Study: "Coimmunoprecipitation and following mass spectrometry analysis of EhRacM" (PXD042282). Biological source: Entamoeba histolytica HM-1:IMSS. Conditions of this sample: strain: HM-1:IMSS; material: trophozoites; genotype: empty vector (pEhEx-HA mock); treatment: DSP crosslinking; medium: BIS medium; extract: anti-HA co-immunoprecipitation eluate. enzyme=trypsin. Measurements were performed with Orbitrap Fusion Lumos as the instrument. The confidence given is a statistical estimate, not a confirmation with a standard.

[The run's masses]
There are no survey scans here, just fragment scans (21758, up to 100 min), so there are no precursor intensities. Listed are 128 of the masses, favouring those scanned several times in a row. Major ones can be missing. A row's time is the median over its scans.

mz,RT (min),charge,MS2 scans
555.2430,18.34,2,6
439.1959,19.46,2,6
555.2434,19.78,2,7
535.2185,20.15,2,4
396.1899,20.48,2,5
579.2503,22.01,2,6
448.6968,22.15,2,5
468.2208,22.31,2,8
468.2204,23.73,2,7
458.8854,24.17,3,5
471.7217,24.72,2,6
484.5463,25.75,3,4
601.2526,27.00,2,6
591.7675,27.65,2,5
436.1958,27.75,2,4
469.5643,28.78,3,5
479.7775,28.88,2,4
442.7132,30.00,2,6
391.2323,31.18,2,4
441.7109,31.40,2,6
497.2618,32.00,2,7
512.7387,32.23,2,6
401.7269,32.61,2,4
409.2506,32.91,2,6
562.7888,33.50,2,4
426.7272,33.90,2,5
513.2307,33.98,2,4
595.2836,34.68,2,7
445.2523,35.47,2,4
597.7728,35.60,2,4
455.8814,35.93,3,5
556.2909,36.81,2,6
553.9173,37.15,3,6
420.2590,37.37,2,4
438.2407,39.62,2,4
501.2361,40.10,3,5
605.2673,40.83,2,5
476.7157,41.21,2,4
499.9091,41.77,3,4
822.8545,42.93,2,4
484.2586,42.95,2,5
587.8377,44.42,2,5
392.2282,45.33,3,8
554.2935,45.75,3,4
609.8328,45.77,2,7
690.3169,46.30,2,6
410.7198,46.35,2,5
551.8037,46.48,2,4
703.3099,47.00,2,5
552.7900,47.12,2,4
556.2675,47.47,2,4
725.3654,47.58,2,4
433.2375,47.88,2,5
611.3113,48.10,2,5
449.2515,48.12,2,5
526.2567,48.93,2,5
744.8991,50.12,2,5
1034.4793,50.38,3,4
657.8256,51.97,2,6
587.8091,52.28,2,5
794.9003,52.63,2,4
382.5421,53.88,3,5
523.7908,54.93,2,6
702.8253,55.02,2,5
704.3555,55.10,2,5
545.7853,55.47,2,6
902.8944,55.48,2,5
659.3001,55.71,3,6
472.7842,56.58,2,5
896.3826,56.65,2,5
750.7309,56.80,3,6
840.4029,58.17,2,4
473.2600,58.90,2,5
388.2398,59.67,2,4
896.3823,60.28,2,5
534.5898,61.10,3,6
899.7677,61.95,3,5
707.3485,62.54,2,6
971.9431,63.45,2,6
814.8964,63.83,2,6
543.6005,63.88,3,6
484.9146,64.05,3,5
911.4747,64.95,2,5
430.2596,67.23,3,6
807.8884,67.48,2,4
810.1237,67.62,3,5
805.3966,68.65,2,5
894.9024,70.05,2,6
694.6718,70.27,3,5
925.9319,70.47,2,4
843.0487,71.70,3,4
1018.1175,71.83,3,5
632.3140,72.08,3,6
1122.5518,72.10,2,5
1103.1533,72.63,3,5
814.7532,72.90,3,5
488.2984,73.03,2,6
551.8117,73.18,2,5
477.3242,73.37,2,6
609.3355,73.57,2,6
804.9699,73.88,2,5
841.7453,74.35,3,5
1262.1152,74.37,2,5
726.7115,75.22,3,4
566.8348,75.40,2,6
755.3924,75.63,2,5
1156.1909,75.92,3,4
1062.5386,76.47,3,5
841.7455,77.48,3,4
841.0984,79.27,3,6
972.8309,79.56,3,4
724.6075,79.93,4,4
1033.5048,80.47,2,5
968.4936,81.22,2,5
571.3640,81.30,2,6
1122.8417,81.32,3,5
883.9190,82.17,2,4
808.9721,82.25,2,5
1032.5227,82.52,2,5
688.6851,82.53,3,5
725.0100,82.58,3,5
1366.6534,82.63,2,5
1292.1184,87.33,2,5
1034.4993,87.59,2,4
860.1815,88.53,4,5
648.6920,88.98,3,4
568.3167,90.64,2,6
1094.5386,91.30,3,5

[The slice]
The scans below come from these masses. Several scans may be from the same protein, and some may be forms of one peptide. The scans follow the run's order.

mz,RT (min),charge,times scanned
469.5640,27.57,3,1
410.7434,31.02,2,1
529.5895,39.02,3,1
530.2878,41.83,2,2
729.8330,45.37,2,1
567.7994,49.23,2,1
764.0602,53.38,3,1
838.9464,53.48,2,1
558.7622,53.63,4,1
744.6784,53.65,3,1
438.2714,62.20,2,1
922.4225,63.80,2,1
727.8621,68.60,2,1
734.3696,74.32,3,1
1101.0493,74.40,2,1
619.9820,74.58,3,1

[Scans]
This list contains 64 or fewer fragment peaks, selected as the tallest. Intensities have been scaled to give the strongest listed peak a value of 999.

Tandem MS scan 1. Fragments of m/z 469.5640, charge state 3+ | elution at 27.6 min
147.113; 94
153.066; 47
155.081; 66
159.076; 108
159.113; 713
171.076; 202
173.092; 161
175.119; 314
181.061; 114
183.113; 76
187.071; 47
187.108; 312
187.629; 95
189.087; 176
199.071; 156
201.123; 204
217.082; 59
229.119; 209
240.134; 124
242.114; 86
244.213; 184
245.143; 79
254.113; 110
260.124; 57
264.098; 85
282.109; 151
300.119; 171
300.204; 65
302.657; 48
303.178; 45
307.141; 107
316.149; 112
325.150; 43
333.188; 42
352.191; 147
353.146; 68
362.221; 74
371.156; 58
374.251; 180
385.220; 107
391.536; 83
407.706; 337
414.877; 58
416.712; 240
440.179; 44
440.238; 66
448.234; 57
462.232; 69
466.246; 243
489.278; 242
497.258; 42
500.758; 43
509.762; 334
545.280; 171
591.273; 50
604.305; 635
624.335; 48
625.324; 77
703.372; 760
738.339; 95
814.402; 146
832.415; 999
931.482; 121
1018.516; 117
Potential peptides: {"ESTASVEVDDAKR": "almost certain"}
Annotation:
| m/z | ion |
|---|---|
| 832.415 | y7+ |
| 703.372 | y6+ |
| 159.113 | int. SV-CO |
| 604.305 | y5+ |
| 407.706 | y7-H2O++ |
| 509.762 | y9++ |
| 175.119 | y1+ |
| 187.108 | int. SV |
| 466.246 | y8++ |
| 489.278 | y4+ |
| 416.712 | y7++ |
| 229.119 | int. VE |
| 201.123 | int. VE-CO |
| 374.251 | y3+ |
| 189.087 | a2+ |
| 300.119 | b3-H2O+ |
| 545.280 | y10++ |
| 173.092 | int. TA |
| 199.071 | b2-H2O+ |
| 352.191 | y6++ |
| 814.402 | y7-H2O+ |
| 931.482 | y8+ |
| 1018.516 | y9+ |
| 316.149 | int. SVE |
| 159.076 | int. AS |
| 187.629 | y3++ |
| 242.114 | int. STA-H2O |
| 245.143 | y4++ |
| 155.081 | int. TA-H2O |
| 217.082 | b2+ |
| 371.156 | b4-H2O+ |
| 260.124 | int. STA |
| 302.657 | y5++ |
| 187.071 | int. DA |
| 500.758 | y9-H2O++ |

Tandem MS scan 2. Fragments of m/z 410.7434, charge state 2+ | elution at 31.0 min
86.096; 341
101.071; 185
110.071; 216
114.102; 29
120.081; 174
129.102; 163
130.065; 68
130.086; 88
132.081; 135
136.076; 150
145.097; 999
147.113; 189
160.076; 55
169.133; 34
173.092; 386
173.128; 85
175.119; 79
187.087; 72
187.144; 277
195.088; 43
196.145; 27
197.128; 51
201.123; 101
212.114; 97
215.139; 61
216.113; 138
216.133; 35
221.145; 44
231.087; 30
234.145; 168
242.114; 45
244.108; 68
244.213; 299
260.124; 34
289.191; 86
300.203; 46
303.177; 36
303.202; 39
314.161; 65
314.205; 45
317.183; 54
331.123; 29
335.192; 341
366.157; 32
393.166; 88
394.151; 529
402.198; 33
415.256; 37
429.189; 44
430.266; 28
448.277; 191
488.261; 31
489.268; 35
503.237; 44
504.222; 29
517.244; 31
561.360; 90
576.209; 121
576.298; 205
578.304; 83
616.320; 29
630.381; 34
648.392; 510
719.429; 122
Potential peptides: {"TASLITSK": "almost certain"}
Annotation:
| m/z | ion |
|---|---|
| 145.097 | a2+ |
| 648.392 | y6+ |
| 173.092 | b2+ |
| 86.096 | L/I immonium |
| 335.192 | y3+ |
| 187.144 | int. IT-CO |
| 448.277 | y4+ |
| 147.113 | y1+ |
| 234.145 | y2+ |
| 129.102 | y1-H2O+ |
| 719.429 | y7+ |
| 201.123 | int. SL |
| 561.360 | y5+ |
| 130.086 | y1-NH3+ |
| 173.128 | int. SL-CO |
| 215.139 | int. IT |
| 317.183 | y3-H2O+ |
| 197.128 | int. IT-H2O |
| 242.114 | b3-H2O+ |
| 314.205 | int. SLI |
| 415.256 | int. SLIT |
| 216.133 | y2-H2O+ |
| 260.124 | b3+ |
| 630.381 | y6-H2O+ |
| 430.266 | y4-H2O+ |

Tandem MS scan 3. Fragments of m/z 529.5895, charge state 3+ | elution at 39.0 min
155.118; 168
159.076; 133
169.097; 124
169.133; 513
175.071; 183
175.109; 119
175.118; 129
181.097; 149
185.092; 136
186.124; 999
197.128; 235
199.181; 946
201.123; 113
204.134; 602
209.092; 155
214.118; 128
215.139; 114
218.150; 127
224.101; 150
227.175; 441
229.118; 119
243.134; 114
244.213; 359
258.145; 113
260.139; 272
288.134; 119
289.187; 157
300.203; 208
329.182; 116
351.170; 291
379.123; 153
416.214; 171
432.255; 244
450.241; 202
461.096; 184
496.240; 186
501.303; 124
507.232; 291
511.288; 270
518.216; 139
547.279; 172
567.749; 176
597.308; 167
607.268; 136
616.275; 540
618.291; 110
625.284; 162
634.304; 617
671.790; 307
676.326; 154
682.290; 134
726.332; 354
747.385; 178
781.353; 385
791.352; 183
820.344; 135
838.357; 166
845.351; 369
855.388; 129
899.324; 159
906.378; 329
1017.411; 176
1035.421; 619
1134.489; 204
Potential peptides: {"LLEPVEDDEDERK": "almost certain"}
Annotation:
| m/z | ion |
|---|---|
| 199.181 | a2+ |
| 1035.421 | y8+ |
| 616.275 | y10++ |
| 227.175 | b2+ |
| 906.378 | y7+ |
| 671.790 | y11-H2O++ |
| 432.255 | y3+ |
| 1134.489 | y9+ |
| 791.352 | y6+ |
| 1017.411 | y8-H2O+ |
| 567.749 | y9++ |
| 547.279 | y4+ |
| 676.326 | y5+ |
| 518.216 | y8++ |
| 607.268 | y10-H2O++ |

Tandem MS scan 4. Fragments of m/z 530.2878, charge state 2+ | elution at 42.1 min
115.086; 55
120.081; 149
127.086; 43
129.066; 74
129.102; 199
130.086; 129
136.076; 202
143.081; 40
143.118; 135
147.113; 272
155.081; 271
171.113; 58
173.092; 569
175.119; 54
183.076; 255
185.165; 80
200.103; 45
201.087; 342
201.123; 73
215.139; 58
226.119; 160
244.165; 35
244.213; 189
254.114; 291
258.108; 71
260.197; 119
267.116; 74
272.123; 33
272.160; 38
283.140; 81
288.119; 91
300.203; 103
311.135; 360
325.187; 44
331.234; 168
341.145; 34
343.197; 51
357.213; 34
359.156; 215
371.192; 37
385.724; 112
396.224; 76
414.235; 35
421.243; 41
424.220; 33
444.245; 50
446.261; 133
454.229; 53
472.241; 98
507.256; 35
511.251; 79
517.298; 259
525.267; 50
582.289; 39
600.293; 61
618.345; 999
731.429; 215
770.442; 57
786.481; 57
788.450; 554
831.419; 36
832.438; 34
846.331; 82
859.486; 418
Potential peptides: {"EAAGLTADAIK": "almost certain"}
Annotation:
| m/z | ion |
|---|---|
| 618.345 | y6+ |
| 173.092 | a2+ |
| 788.450 | y8+ |
| 859.486 | y9+ |
| 311.135 | b4-H2O+ |
| 201.087 | b2+ |
| 254.114 | b3-H2O+ |
| 147.113 | y1+ |
| 517.298 | y5+ |
| 183.076 | b2-H2O+ |
| 359.156 | int. TADA |
| 731.429 | y7+ |
| 129.102 | y1-H2O+ |
| 331.234 | y3+ |
| 143.118 | int. GL-CO |
| 446.261 | y4+ |
| 130.086 | y1-NH3+ |
| 260.197 | y2+ |
| 385.724 | y8-H2O++ |
| 288.119 | int. TAD |
| 129.066 | int. AG |
| 258.108 | int. ADA |
| 171.113 | int. GL |
| 215.139 | int. LT |
| 770.442 | y8-H2O+ |
| 115.086 | int. AA-CO |
| 343.197 | int. AGLT |
| 525.267 | b6-H2O+ |
| 200.103 | int. AAG |
| 421.243 | y9-H2O++ |
| 143.081 | int. AA |
| 272.160 | int. GLT |
| 371.192 | int. ADAI |
| 357.213 | y7-H2O++ |
| 272.123 | b3+ |
| 424.220 | b5-H2O+ |

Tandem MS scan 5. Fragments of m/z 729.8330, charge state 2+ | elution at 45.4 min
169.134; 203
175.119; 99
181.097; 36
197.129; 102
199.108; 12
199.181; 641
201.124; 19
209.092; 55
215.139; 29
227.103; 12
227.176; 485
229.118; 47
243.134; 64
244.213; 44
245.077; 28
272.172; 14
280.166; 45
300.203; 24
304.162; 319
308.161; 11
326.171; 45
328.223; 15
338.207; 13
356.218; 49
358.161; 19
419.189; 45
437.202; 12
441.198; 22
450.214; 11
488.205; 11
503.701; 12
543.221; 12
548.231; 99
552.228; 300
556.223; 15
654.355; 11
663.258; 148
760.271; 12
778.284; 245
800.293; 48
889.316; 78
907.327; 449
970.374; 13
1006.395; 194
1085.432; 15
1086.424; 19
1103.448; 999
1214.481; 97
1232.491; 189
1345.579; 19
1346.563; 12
Against scan 3, this peptide measures about 128.10 Da lighter. Shared peaks include that scan's b2+. Moved by the same mass: that scan's y3+ to 304.162 (y2+ here), y4+ to 419.189 (y3+ here), y5+ to 548.231 (y4+ here), y6+ to 663.258 (y5+ here), y7+ to 778.284 (y6+ here).
Potential peptides: {"LLEPVEDDEDER": "almost certain"}
Annotation:
| m/z | ion |
|---|---|
| 1103.448 | y9+ |
| 199.181 | a2+ |
| 227.176 | b2+ |
| 907.327 | y7+ |
| 304.162 | y2+ |
| 552.228 | y9++ |
| 778.284 | y6+ |
| 169.134 | int. PV-CO |
| 1006.395 | y8+ |
| 1232.491 | y10+ |
| 663.258 | y5+ |
| 197.129 | int. PV |
| 175.119 | y1+ |
| 548.231 | y4+ |
| 1214.481 | y10-H2O+ |
| 889.316 | y7-H2O+ |
| 243.134 | int. LE |
| 209.092 | int. EP-H2O |
| 356.218 | b3+ |
| 229.118 | int. VE |
| 419.189 | y3+ |
| 326.171 | int. EPV |
| 215.139 | int. LE-CO |
| 245.077 | int. ED |
| 441.198 | int. PVED |
| 201.124 | int. VE-CO |
| 1345.579 | y11+ |
| 1086.424 | y9-NH3+ |
| 328.223 | a3+ |
| 556.223 | int. PVEDD |
| 1085.432 | y9-H2O+ |
| 338.207 | b3-H2O+ |
| 760.271 | y6-H2O+ |
| 503.701 | y8++ |
| 543.221 | y9-H2O++ |
| 199.108 | int. EP-CO |
| 227.103 | int. EP |
| 308.161 | int. EPV-H2O |

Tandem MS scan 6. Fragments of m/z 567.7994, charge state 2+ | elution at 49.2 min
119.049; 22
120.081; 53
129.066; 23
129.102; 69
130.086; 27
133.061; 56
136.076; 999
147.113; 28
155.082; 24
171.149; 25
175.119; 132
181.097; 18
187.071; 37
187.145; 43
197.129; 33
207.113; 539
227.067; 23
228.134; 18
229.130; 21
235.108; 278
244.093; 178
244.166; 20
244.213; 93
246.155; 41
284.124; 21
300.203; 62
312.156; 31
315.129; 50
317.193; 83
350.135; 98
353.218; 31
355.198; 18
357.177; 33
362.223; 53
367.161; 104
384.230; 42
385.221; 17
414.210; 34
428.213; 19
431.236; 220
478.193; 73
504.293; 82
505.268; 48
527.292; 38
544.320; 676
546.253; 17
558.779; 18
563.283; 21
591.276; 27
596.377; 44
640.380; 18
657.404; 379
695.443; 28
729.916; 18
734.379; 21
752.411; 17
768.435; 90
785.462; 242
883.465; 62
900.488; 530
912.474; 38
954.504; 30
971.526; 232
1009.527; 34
Potential peptides: {"YADQILNAAR": "almost certain"}
Annotation:
| m/z | ion |
|---|---|
| 136.076 | Y immonium |
| 544.320 | y5+ |
| 207.113 | a2+ |
| 900.488 | y8+ |
| 657.404 | y6+ |
| 235.108 | b2+ |
| 785.462 | y7+ |
| 971.526 | y9+ |
| 431.236 | y4+ |
| 244.093 | int. DQ |
| 175.119 | y1+ |
| 350.135 | b3+ |
| 768.435 | y7-NH3+ |
| 317.193 | y3+ |
| 478.193 | b4+ |
| 883.465 | y8-NH3+ |
| 315.129 | int. ADQ |
| 246.155 | y2+ |
| 527.292 | y5-NH3+ |
| 187.071 | int. AD |
| 414.210 | y4-NH3+ |
| 357.177 | int. DQI |
| 954.504 | y9-NH3+ |
| 591.276 | b5+ |
| 229.130 | y2-NH3+ |
| 563.283 | a5+ |
| 428.213 | int. ADQI |
| 640.380 | y6-NH3+ |
| 228.134 | int. LN |

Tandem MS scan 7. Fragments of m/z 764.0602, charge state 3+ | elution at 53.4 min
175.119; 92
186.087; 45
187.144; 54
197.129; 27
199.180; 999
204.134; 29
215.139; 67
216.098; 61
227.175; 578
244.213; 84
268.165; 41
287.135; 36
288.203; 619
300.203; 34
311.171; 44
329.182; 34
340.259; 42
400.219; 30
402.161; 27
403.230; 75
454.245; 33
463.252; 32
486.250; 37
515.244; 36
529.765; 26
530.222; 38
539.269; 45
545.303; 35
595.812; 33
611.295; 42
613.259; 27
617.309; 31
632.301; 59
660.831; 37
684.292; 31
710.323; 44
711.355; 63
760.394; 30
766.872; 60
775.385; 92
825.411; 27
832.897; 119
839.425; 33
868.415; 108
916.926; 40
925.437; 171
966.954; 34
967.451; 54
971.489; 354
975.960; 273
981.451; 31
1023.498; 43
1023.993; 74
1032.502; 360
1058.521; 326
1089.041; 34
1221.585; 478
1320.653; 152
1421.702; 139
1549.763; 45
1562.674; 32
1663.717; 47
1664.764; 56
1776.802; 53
Potential peptides: {"IILTNADQTVYSPNKNDDIR": "almost certain"}
Annotation:
| m/z | ion |
|---|---|
| 199.180 | a2+ |
| 288.203 | y2+ |
| 227.175 | b2+ |
| 1221.585 | y10+ |
| 1032.502 | y18++ |
| 971.489 | y8+ |
| 1058.521 | y9+ |
| 975.960 | y17++ |
| 925.437 | y16++ |
| 1320.653 | y11+ |
| 1421.702 | y12+ |
| 832.897 | y14++ |
| 868.415 | y15++ |
| 775.385 | y13++ |
| 175.119 | y1+ |
| 403.230 | y3+ |
| 1023.993 | y18-NH3++ |
| 215.139 | int. LT |
| 711.355 | y12++ |
| 216.098 | int. TN |
| 766.872 | y13-NH3++ |
| 632.301 | y5+ |
| 187.144 | int. LT-CO |
| 967.451 | y17-NH3++ |
| 186.087 | int. NA |
| 1549.763 | y13+ |
| 311.171 | int. LTN-H2O |
| 1023.498 | y18-H2O++ |
| 340.259 | b3+ |
| 611.295 | y10++ |
| 916.926 | y16-NH3++ |
| 660.831 | y11++ |
| 486.250 | y8++ |
| 287.135 | int. TNA |
| 1089.041 | y19++ |
| 329.182 | int. LTN |
| 966.954 | y17-H2O++ |
| 684.292 | int. PNKNDD |
| 760.394 | y6+ |
| 400.219 | int. LTNA |
| 402.161 | int. TNAD |
| 197.129 | int. LT-H2O |
| 529.765 | y9++ |

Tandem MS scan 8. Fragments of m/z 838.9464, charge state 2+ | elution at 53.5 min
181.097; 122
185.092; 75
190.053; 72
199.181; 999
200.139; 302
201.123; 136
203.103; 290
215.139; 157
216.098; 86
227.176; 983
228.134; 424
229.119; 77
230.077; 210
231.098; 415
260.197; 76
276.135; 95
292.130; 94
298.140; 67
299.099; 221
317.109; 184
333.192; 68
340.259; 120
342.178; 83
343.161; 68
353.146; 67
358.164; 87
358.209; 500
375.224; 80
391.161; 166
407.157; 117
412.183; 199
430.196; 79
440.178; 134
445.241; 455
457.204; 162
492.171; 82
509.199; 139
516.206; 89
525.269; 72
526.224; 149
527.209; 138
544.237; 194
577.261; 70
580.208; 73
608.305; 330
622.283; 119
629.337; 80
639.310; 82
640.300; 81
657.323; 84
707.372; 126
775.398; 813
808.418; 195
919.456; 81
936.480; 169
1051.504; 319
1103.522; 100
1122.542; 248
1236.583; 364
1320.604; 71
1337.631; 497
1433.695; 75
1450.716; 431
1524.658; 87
Against scan 7, this peptide measures about 613.28 Da lighter. The peaks in common include that scan's b2+ and b3+. Shifted by that mass: that scan's y8+ to 358.209 (y3+ here), y9+ to 445.241 (y4+ here), y10+ to 608.305 (y5+ here), y11+ to 707.372 (y6+ here), y12+ to 808.418 (y7+ here).
Potential peptides: {"IILTNADQTVYSPNK": "almost certain"}
Annotation:
| m/z | ion |
|---|---|
| 199.181 | a2+ |
| 227.176 | b2+ |
| 358.209 | y3+ |
| 1337.631 | y12+ |
| 445.241 | y4+ |
| 1450.716 | y13+ |
| 1236.583 | y11+ |
| 608.305 | y5+ |
| 1051.504 | y9+ |
| 1122.542 | y10+ |
| 808.418 | y7+ |
| 936.480 | y8+ |
| 215.139 | int. LT |
| 201.123 | int. TV |
| 707.372 | y6+ |
| 340.259 | b3+ |
| 216.098 | int. TN |
| 919.456 | y8-NH3+ |
| 185.092 | int. SP |
| 1433.695 | y13-NH3+ |
| 1320.604 | y12-NH3+ |

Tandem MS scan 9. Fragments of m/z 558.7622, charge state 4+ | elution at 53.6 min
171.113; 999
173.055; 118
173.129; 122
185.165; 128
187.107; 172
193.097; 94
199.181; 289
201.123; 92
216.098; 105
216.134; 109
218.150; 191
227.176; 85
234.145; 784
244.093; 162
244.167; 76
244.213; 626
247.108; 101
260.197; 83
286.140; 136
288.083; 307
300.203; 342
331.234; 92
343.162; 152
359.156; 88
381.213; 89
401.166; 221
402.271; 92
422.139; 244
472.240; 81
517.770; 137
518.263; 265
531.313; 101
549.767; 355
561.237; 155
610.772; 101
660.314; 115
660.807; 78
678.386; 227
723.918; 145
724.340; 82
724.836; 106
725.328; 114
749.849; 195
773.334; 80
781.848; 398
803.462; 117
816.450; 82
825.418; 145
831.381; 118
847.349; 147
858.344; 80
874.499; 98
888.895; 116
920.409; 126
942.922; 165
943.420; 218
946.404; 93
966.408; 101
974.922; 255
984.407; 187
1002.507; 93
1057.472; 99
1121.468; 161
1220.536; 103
Potential peptides: {"AVLGDDVNEVVHHSM(+15.99)YTDSK": "almost certain"}
Annotation:
| m/z | ion |
|---|---|
| 171.113 | b2+ |
| 234.145 | y2+ |
| 781.848 | y13++ |
| 288.083 | int. GDD |
| 974.922 | y17++ |
| 401.166 | int. LGDD |
| 943.420 | y17-CH4SO++ isotope |
| 749.849 | y13-CH4SO++ |
| 984.407 | y8+ |
| 942.922 | y17-CH4SO++ |
| 1121.468 | y9+ |
| 561.237 | y9++ |
| 343.162 | int. VNE |
| 847.349 | y7+ |
| 286.140 | int. LGD |
| 920.409 | y8-CH4SO+ |
| 831.381 | y14++ |
| 888.895 | y15++ |
| 216.134 | y2-H2O+ |
| 1220.536 | y10+ |
| 610.772 | y10++ |
| 1057.472 | y9-CH4SO+ |
| 946.404 | y16++ |
| 773.334 | y13-NH3++ |
Further peaks fit a co-eluting peptide: QYM(+15.99)FEALAK/2 at m/z 558.77, with y2+ 218.150, y3+ 331.234, y4+ 402.271, y5+ 531.313, y6+ 678.386, y7+ 825.418

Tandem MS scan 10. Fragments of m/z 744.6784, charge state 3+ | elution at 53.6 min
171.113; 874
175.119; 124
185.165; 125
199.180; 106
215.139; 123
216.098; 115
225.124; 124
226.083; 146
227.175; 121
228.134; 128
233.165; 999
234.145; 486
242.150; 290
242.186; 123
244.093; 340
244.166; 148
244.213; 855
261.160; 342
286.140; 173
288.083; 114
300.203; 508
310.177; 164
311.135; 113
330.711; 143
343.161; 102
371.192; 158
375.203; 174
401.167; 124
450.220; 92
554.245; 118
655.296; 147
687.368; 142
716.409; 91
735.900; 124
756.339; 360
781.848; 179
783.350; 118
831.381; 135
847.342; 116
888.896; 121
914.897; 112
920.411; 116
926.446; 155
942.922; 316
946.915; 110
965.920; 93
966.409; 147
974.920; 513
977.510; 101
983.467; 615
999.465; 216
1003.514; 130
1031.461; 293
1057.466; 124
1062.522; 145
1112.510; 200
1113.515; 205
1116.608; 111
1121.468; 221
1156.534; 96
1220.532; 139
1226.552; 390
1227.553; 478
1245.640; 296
The same neutral mass as scan 9, at another charge and at about the same time. Recurring here: that scan's y2+, y7+, y9+, y10+, y13++, y14++, y15++ and y17++.
Potential peptides: {"AVLGDDVNEVVHHSM(+15.99)YTDSK": "almost certain"}
Annotation:
| m/z | ion |
|---|---|
| 171.113 | b2+ |
| 974.920 | y17++ |
| 234.145 | y2+ |
| 942.922 | y17-CH4SO++ |
| 1031.461 | y18++ |
| 1121.468 | y9+ |
| 999.465 | y18-CH4SO++ |
| 781.848 | y13++ |
| 286.140 | int. LGD |
| 1220.532 | y10+ |
| 831.381 | y14++ |
| 1057.466 | y9-CH4SO+ |
| 401.167 | int. LGDD |
| 888.896 | y15++ |
| 783.350 | y7-CH4SO+ |
| 920.411 | y8-CH4SO+ |
| 847.342 | y7+ |
| 288.083 | int. GDD |
| 343.161 | int. VNE |
| 1156.534 | y10-CH4SO+ |
| 965.920 | y17-H2O++ |
| 450.220 | y4+ |
Further peaks fit a co-eluting peptide: FLNEGGITTDEYK/2 at m/z 743.86, with b2+ 261.160, y2+ 310.177, b3+ 375.203, y4+ 554.245, y5+ 655.296, y6+ 756.339, y8+ 926.446, y9+ 983.467, y10+ 1112.510, y11+ 1226.552

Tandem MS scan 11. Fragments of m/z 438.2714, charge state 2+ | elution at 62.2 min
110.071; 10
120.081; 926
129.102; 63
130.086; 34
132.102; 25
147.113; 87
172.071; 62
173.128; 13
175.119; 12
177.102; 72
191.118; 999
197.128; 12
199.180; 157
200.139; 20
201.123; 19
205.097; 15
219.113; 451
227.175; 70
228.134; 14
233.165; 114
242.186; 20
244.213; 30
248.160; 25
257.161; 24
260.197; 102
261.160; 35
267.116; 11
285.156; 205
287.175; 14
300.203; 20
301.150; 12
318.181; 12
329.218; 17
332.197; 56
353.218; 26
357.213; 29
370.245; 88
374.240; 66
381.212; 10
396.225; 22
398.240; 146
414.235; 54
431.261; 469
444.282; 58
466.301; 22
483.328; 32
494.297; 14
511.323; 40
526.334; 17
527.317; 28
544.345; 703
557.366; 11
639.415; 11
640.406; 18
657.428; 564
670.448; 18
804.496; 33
Potential peptides: {"AFIIGNLK": "almost certain"}
Annotation:
| m/z | ion |
|---|---|
| 191.118 | a2+ |
| 120.081 | F immonium |
| 544.345 | y5+ |
| 657.428 | y6+ |
| 431.261 | y4+ |
| 219.113 | b2+ |
| 285.156 | int. IGN |
| 199.180 | int. II-CO |
| 398.240 | int. IIGN |
| 233.165 | int. FI-CO |
| 260.197 | y2+ |
| 147.113 | y1+ |
| 227.175 | int. II |
| 374.240 | y3+ |
| 129.102 | y1-H2O+ |
| 172.071 | int. GN |
| 332.197 | b3+ |
| 414.235 | y4-NH3+ |
| 261.160 | int. FI |
| 130.086 | y1-NH3+ |
| 804.496 | y7+ |
| 357.213 | y3-NH3+ |
| 527.317 | y5-NH3+ |
| 242.186 | y2-H2O+ |
| 200.139 | int. NL-CO |
| 640.406 | y6-NH3+ |
| 329.218 | y6++ |
| 228.134 | int. NL |

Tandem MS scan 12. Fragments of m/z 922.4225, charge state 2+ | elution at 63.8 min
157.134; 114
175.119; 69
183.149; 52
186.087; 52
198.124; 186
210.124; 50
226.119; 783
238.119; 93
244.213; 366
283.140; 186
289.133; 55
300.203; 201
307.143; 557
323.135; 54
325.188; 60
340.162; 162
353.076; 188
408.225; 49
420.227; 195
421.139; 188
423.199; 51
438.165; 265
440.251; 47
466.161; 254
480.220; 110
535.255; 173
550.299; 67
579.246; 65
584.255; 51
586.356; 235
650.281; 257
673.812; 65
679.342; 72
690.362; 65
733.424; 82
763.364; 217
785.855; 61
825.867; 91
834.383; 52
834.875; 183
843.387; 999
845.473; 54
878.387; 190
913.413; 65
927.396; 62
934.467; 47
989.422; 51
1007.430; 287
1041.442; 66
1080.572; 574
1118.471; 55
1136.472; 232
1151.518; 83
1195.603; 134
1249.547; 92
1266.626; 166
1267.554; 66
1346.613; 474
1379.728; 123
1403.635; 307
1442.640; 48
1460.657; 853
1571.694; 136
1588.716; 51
Potential peptides: {"GTPQGGPLEEDIDDIC(+57.02)K": "almost certain"}
Annotation:
| m/z | ion |
|---|---|
| 843.387 | y15++ |
| 1460.657 | y13+ |
| 226.119 | int. PQ |
| 307.143 | y2+ |
| 1346.613 | y11+ |
| 1403.635 | y12+ |
| 1007.430 | y8+ |
| 650.281 | y5+ |
| 1136.472 | y9+ |
| 763.364 | y6+ |
| 420.227 | y3+ |
| 878.387 | y7+ |
| 283.140 | int. PQG |
| 198.124 | int. PQ-CO |
| 834.875 | y15-NH3++ |
| 535.255 | y4+ |
| 340.162 | int. PQGG |
| 1571.694 | y14-NH3+ |
| 480.220 | b6-H2O+ |
| 238.119 | b3-H2O+ |
| 550.299 | int. PQGGPL |
| 913.413 | precursor-H2O++ |
| 673.812 | y11++ |
| 690.362 | b8-H2O+ |
| 785.855 | y14-H2O++ |
| 325.188 | int. GGPL |
| 1118.471 | y9-H2O+ |
| 289.133 | y2-H2O+ |
| 186.087 | int. QG |
| 834.383 | y15-H2O++ |
| 423.199 | b5-H2O+ |
| 989.422 | y8-H2O+ |
| 1588.716 | y14+ |
| 584.255 | int. PLEED |
| 1442.640 | y13-H2O+ |

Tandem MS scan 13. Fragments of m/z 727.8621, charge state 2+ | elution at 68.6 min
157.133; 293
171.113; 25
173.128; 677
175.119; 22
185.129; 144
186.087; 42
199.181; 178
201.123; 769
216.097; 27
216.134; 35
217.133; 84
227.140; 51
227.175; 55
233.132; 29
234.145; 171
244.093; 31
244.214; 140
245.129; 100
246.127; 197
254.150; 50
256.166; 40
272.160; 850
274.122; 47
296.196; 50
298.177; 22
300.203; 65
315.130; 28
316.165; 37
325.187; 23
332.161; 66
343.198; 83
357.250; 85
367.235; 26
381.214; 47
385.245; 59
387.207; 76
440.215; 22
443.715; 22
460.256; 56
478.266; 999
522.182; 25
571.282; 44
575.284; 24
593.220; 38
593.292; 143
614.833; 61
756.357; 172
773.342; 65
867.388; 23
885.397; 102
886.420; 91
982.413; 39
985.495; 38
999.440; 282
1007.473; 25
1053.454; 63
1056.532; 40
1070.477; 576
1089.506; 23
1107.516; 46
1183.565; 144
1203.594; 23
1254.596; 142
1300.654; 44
Potential peptides: {"SLAIANEYDPFSK": "almost certain"}
Annotation:
| m/z | ion |
|---|---|
| 478.266 | y4+ |
| 272.160 | b3+ |
| 201.123 | b2+ |
| 173.128 | a2+ |
| 1070.477 | y9+ |
| 157.133 | int. LA-CO |
| 999.440 | y8+ |
| 756.357 | y6+ |
| 234.145 | y2+ |
| 185.129 | int. LA |
| 1183.565 | y10+ |
| 593.292 | y5+ |
| 1254.596 | y11+ |
| 885.397 | y7+ |
| 245.129 | int. PF |
| 357.250 | a4+ |
| 217.133 | int. PF-CO |
| 332.161 | int. PFS |
| 1053.454 | y9-NH3+ |
| 385.245 | b4+ |
| 460.256 | y4-H2O+ |
| 254.150 | b3-H2O+ |
| 381.214 | y3+ |
| 186.087 | int. AN |
| 256.166 | int. AIA |
| 982.413 | y8-NH3+ |
| 216.134 | y2-H2O+ |
| 244.093 | int. NE |
| 315.130 | int. ANE |
| 216.097 | int. NE-CO |
| 367.235 | b4-H2O+ |
| 522.182 | int. NEYD |
| 575.284 | y5-H2O+ |
| 867.388 | y7-H2O+ |

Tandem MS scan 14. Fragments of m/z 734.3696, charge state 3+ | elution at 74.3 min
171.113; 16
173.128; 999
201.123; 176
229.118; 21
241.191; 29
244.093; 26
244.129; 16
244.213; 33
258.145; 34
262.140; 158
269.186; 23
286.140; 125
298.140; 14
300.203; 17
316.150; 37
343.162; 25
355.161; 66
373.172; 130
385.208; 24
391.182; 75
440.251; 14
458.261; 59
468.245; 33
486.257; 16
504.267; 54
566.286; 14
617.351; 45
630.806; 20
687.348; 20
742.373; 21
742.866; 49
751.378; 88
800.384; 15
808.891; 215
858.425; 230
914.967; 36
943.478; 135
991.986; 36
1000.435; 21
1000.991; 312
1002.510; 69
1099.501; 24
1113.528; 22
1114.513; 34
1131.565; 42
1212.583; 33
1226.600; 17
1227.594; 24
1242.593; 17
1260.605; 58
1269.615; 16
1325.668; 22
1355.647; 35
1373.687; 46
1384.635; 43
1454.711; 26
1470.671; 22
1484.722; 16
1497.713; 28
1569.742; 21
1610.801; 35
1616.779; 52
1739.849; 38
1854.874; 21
Potential peptides: {"SIDGLVDQLEEGRGDIIEDK": "almost certain"}
Annotation:
| m/z | ion |
|---|---|
| 173.128 | a2+ |
| 1000.991 | y18++ |
| 858.425 | y15++ |
| 808.891 | y14++ |
| 201.123 | b2+ |
| 262.140 | y2+ |
| 943.478 | y17++ |
| 373.172 | b4+ |
| 286.140 | int. IDG |
| 751.378 | y13++ |
| 391.182 | y3+ |
| 355.161 | b4-H2O+ |
| 458.261 | a5+ |
| 1260.605 | y11+ |
| 504.267 | y4+ |
| 1616.779 | y14+ |
| 742.866 | y13-NH3++ |
| 1373.687 | y12+ |
| 617.351 | y5+ |
| 1131.565 | y10+ |
| 316.150 | b3+ |
| 914.967 | y16++ |
| 991.986 | y18-H2O++ |
| 468.245 | b5-H2O+ |
| 244.093 | int. DQ |
| 343.162 | int. VDQ |
| 385.208 | int. DGLV |
| 742.373 | y13-H2O++ |
| 229.118 | int. ID |
| 630.806 | y11++ |
| 687.348 | y12++ |
| 1242.593 | y11-H2O+ |
| 1484.722 | y13-NH3+ |
| 486.257 | b5+ |
| 171.113 | int. GL |
| 244.129 | y2-H2O+ |
| 800.384 | y14-NH3++ |
| 298.140 | b3-H2O+ |
| 566.286 | y10++ |

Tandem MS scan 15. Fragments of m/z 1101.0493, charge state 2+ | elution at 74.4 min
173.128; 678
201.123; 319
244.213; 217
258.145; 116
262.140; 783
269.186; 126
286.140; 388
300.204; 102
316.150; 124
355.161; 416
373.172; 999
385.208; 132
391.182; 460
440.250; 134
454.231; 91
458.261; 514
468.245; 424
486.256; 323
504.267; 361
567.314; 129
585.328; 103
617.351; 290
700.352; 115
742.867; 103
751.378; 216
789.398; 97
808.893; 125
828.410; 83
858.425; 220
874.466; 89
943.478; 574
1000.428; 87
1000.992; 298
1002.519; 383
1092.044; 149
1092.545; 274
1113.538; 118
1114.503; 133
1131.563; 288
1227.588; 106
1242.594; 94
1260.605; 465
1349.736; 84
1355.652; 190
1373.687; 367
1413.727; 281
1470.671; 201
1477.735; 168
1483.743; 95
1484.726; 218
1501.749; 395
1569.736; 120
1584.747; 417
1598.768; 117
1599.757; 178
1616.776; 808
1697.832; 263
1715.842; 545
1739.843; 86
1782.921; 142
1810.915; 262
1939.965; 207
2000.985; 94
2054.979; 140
Same neutral mass as scan 14, in a different charge state and at about the same time. The peaks in common include scan 14's y11+, y12+, y13++, y14+, y14++, y15++, y17++ and y18++.
Potential peptides: {"SIDGLVDQLEEGRGDIIEDK": "almost certain"}
Annotation:
| m/z | ion |
|---|---|
| 373.172 | b4+ |
| 1616.776 | y14+ |
| 262.140 | y2+ |
| 173.128 | a2+ |
| 943.478 | y17++ |
| 1715.842 | y15+ |
| 458.261 | a5+ |
| 1260.605 | y11+ |
| 391.182 | y3+ |
| 468.245 | b5-H2O+ |
| 1584.747 | b15+ |
| 355.161 | b4-H2O+ |
| 1501.749 | y13+ |
| 286.140 | int. IDG |
| 1002.519 | y9+ |
| 1373.687 | y12+ |
| 504.267 | y4+ |
| 486.256 | b5+ |
| 201.123 | b2+ |
| 1000.992 | y18++ |
| 617.351 | y5+ |
| 1131.563 | y10+ |
| 1092.545 | precursor-NH3++ |
| 1697.832 | b16+ |
| 1810.915 | b17+ |
| 858.425 | y15++ |
| 1484.726 | y13-NH3+ |
| 751.378 | y13++ |
| 1939.965 | b18+ |
| 1599.757 | y14-NH3+ |
| 1092.044 | precursor-H2O++ |
| 1782.921 | a17+ |
| 2054.979 | b19+ |
| 385.208 | int. DGLV |
| 567.314 | b6-H2O+ |
| 808.893 | y14++ |
| 316.150 | b3+ |
| 1598.768 | y14-H2O+ |
| 700.352 | b7+ |
| 742.867 | y13-NH3++ |
| 585.328 | b6+ |
| 789.398 | y7+ |
| 1483.743 | y13-H2O+ |
| 1242.594 | y11-H2O+ |
| 2000.985 | y18+ |
| 828.410 | b8+ |

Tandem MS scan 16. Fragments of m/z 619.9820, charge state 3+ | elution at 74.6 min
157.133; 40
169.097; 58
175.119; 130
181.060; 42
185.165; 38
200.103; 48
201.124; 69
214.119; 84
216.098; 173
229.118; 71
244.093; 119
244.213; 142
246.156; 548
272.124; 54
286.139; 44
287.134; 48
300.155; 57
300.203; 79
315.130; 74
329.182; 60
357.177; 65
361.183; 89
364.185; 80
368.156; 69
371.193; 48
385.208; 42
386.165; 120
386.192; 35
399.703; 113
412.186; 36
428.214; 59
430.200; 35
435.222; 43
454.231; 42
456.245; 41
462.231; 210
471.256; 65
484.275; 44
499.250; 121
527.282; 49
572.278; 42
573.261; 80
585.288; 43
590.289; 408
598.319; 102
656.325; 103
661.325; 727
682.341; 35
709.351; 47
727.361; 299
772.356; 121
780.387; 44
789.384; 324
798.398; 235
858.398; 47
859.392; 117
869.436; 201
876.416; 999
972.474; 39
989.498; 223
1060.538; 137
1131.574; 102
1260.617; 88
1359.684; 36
Potential peptides: {"AAAGDIVEAAISQAQTDAR": "almost certain"}
Annotation:
| m/z | ion |
|---|---|
| 876.416 | y8+ |
| 661.325 | y6+ |
| 246.156 | y2+ |
| 590.289 | y5+ |
| 789.384 | y7+ |
| 727.361 | b8+ |
| 798.398 | b9+ |
| 989.498 | y9+ |
| 462.231 | y4+ |
| 869.436 | b10+ |
| 216.098 | int. SQ |
| 1060.538 | y10+ |
| 175.119 | y1+ |
| 772.356 | y7-NH3+ |
| 499.250 | b6+ |
| 386.165 | b5+ |
| 244.093 | int. AGD |
| 859.392 | y8-NH3+ |
| 598.319 | b7+ |
| 1131.574 | y11+ |
| 361.183 | y3+ |
| 1260.617 | y12+ |
| 214.119 | b3+ |
| 573.261 | y5-NH3+ |
| 315.130 | int. AAGD |
| 229.118 | int. DI |
| 201.124 | int. IS |
| 368.156 | b5-H2O+ |
| 471.256 | a6+ |
| 357.177 | int. AGDI |
| 329.182 | int. ISQ |
| 300.155 | int. VEA |
| 272.124 | int. EAA |
| 371.193 | int. VEAA |
| 200.103 | int. QA |
| 287.134 | y5-NH3++ |
| 858.398 | y8-H2O+ |
| 709.351 | b8-H2O+ |
| 286.139 | int. GDI |
| 780.387 | b9-H2O+ |
| 385.208 | int. GDIV |
| 572.278 | y5-H2O+ |
| 972.474 | y9-NH3+ |
| 1359.684 | y13+ |
| 430.200 | y8-NH3++ |
| 386.192 | y7-H2O++ |

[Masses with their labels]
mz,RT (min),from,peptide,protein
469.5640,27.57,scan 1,ESTASVEVDDAKR,"Filopodin, putative (C4M9P2)"
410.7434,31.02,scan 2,TASLITSK,"Filopodin, putative (C4M9P2)"
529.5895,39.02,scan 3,LLEPVEDDEDERK,"Filopodin, putative (C4M9P2)"
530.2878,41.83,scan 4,EAAGLTADAIK,"Filopodin, putative (C4M9P2)"
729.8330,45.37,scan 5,LLEPVEDDEDER,"Filopodin, putative (C4M9P2)"
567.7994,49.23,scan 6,YADQILNAAR,"Filopodin, putative (C4M9P2)"
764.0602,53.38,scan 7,IILTNADQTVYSPNKNDDIR,"Filopodin, putative (C4M9P2)"
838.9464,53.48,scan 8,IILTNADQTVYSPNK,"Filopodin, putative (C4M9P2)"
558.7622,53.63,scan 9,AVLGDDVNEVVHHSM(+15.99)YTDSK,"Filopodin, putative (C4M9P2)"
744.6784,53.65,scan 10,AVLGDDVNEVVHHSM(+15.99)YTDSK,"Filopodin, putative (C4M9P2)"
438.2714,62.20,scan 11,AFIIGNLK,"Filopodin, putative (C4M9P2)"
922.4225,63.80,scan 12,GTPQGGPLEEDIDDIC(+57.02)K,"Filopodin, putative (C4M9P2)"
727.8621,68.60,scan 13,SLAIANEYDPFSK,"Filopodin, putative (C4M9P2)"
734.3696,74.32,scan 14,SIDGLVDQLEEGRGDIIEDK,"Filopodin, putative (C4M9P2)"
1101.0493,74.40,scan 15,SIDGLVDQLEEGRGDIIEDK,"Filopodin, putative (C4M9P2)"
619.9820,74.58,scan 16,AAAGDIVEAAISQAQTDAR,"Filopodin, putative (C4M9P2)"

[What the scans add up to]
- Scans 1, 2, 3, 4, 5, 6, 7, 8, 9, 10, 11, 12, 13, 14, 15 and 16: 14 peptides of Filopodin, putative (EHI_080740, C4M9P2). These scans cover residues 591-609, 653-669, 737-757, 765-815, 840-870 and 875-907 of its 1356 residues.